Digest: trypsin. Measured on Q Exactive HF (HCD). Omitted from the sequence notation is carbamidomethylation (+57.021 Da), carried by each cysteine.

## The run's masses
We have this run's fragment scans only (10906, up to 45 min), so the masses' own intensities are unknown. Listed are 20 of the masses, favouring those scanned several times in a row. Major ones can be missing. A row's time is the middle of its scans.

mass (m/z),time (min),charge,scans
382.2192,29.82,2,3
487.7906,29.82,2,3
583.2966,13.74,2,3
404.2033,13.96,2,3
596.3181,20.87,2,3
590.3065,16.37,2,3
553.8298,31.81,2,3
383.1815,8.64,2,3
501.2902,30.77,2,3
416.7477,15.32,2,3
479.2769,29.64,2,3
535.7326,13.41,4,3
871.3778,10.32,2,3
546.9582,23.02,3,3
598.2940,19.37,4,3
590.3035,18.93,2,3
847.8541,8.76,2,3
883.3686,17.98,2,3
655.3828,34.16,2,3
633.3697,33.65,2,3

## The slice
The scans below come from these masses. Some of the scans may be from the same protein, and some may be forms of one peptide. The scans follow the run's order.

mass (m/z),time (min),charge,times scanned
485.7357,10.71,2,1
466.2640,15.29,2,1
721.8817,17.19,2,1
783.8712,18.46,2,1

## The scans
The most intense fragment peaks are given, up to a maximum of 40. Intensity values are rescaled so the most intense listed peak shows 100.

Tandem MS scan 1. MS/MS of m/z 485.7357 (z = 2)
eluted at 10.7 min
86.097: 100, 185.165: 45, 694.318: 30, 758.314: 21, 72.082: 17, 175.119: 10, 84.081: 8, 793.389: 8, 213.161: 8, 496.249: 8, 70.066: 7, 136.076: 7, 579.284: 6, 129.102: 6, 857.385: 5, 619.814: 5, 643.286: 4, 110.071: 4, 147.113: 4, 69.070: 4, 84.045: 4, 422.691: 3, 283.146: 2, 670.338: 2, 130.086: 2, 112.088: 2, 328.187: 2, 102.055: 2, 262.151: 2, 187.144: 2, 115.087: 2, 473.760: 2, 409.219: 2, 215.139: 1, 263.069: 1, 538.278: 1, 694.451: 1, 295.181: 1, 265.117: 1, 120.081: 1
Peptide: LVDASM(+15.99)YR (prob. 40%); other (prob. 60%)
Marked peaks: imm(L/I) (86.097); a2 (185.165); y6-CH4SO (694.318); y6 (758.314); imm(V) (72.082); y1 (175.119); y7-CH4SO (793.389); b2 (213.161); imm(Y) (136.076); y7 (857.385); y5 (643.286); imm(R-NH3) (112.088); b3 (328.187)

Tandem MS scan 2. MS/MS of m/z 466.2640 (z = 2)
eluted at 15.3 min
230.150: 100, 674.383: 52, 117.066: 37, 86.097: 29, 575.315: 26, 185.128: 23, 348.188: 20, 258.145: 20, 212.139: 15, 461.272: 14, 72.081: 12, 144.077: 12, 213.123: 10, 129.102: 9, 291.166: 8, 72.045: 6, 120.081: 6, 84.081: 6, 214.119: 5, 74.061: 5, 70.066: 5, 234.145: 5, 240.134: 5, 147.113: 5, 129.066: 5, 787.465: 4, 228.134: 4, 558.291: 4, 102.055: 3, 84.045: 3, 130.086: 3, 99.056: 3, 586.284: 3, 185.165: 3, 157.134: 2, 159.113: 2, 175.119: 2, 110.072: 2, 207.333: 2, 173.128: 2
Peptide: KEVVNSQK (prob. 35%); other (prob. 65%)
Marked peaks: a2 (230.150); y6 (674.383); y5 (575.315); b2 (258.145); imm(V) (72.081); y1-H2O (129.102); imm(K-NH3) (84.081); int. VN (214.119); b2-H2O (240.134); y1 (147.113); y5-NH3 (558.291); imm(E) (102.055); imm(E-H2O) (84.045); y1-NH3 (130.086)

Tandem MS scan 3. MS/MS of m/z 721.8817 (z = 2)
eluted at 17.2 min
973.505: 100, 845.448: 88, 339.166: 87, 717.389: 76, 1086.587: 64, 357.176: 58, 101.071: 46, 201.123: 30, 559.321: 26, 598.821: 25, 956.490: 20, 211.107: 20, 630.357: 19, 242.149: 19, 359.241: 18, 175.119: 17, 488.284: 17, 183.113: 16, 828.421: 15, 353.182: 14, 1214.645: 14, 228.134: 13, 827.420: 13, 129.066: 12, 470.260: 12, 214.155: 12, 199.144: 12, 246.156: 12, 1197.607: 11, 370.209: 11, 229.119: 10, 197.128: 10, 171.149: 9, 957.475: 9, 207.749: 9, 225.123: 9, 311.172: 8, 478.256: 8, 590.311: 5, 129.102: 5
Peptide: IQDIIEGEGLEAR (prob. 90%)
Marked peaks: y9 (973.505); b3-H2O (339.166); y10 (1086.587); b3 (357.176); imm(Q) (101.071); int. DI-CO (201.123); b2 (242.149); y1 (175.119); y4 (488.284); b4 (470.260); a2 (214.155); y2 (246.156); b11 (1197.607); int. DI (229.119); b2-NH3 (225.123)

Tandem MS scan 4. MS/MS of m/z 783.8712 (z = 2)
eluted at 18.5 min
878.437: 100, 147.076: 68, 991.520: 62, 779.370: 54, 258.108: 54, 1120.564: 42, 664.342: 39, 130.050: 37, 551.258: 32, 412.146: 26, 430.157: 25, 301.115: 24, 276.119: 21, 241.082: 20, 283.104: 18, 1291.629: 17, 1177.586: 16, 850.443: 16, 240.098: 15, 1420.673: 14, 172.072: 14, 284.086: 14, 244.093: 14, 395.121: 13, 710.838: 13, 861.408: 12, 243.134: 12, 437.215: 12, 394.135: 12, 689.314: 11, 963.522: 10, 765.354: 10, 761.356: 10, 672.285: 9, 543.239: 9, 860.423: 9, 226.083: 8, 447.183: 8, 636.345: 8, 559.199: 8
Peptide: EIMSDLLDKEDMK (prob. 30%); other (prob. 70%)
Marked peaks: y7 (878.437); y8 (991.520); y12-NH3 (1420.673); y12-NH3(2+) (710.838); y7-NH3 (861.408); b2 (243.134); b6 (689.314); y6 (765.354); y7-H2O (860.423)

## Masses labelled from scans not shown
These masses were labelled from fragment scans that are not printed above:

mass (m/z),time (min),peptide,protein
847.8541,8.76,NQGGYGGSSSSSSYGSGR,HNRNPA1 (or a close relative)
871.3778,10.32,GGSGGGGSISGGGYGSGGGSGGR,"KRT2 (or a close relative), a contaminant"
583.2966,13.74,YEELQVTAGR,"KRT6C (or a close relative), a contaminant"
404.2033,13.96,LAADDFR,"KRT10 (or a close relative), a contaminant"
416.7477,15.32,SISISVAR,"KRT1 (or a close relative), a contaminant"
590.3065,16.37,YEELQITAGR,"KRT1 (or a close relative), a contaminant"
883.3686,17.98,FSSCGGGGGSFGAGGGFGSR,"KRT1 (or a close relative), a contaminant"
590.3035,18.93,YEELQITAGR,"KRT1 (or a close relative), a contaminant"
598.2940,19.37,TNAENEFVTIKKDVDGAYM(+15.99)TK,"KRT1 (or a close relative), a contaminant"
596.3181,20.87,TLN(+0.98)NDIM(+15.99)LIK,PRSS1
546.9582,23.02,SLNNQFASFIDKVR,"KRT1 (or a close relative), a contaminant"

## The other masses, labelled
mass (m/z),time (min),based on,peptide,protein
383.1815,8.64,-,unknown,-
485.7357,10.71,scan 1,LVDASM(+15.99)YR (only a guess),-
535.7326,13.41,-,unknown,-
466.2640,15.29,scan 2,KEVVNSQK (only a guess),-
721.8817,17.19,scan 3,IQDIIEGEGLEAR,-
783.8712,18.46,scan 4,EIMSDLLDKEDMK (only a guess),-
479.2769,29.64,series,"probably an ethoxylated polymer, one of a series 44.026 Da apart in neutral mass",-
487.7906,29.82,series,"probably an ethoxylated polymer, one of a series 44.026 Da apart in neutral mass",-
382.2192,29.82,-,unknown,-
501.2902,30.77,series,"probably an ethoxylated polymer, one of a series 44.026 Da apart in neutral mass",-
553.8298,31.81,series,"probably an ethoxylated polymer, one of a series 44.026 Da apart in neutral mass",-
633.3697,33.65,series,"probably an ethoxylated polymer, one of a series 44.026 Da apart in neutral mass",-
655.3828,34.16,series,"probably an ethoxylated polymer, one of a series 44.026 Da apart in neutral mass",-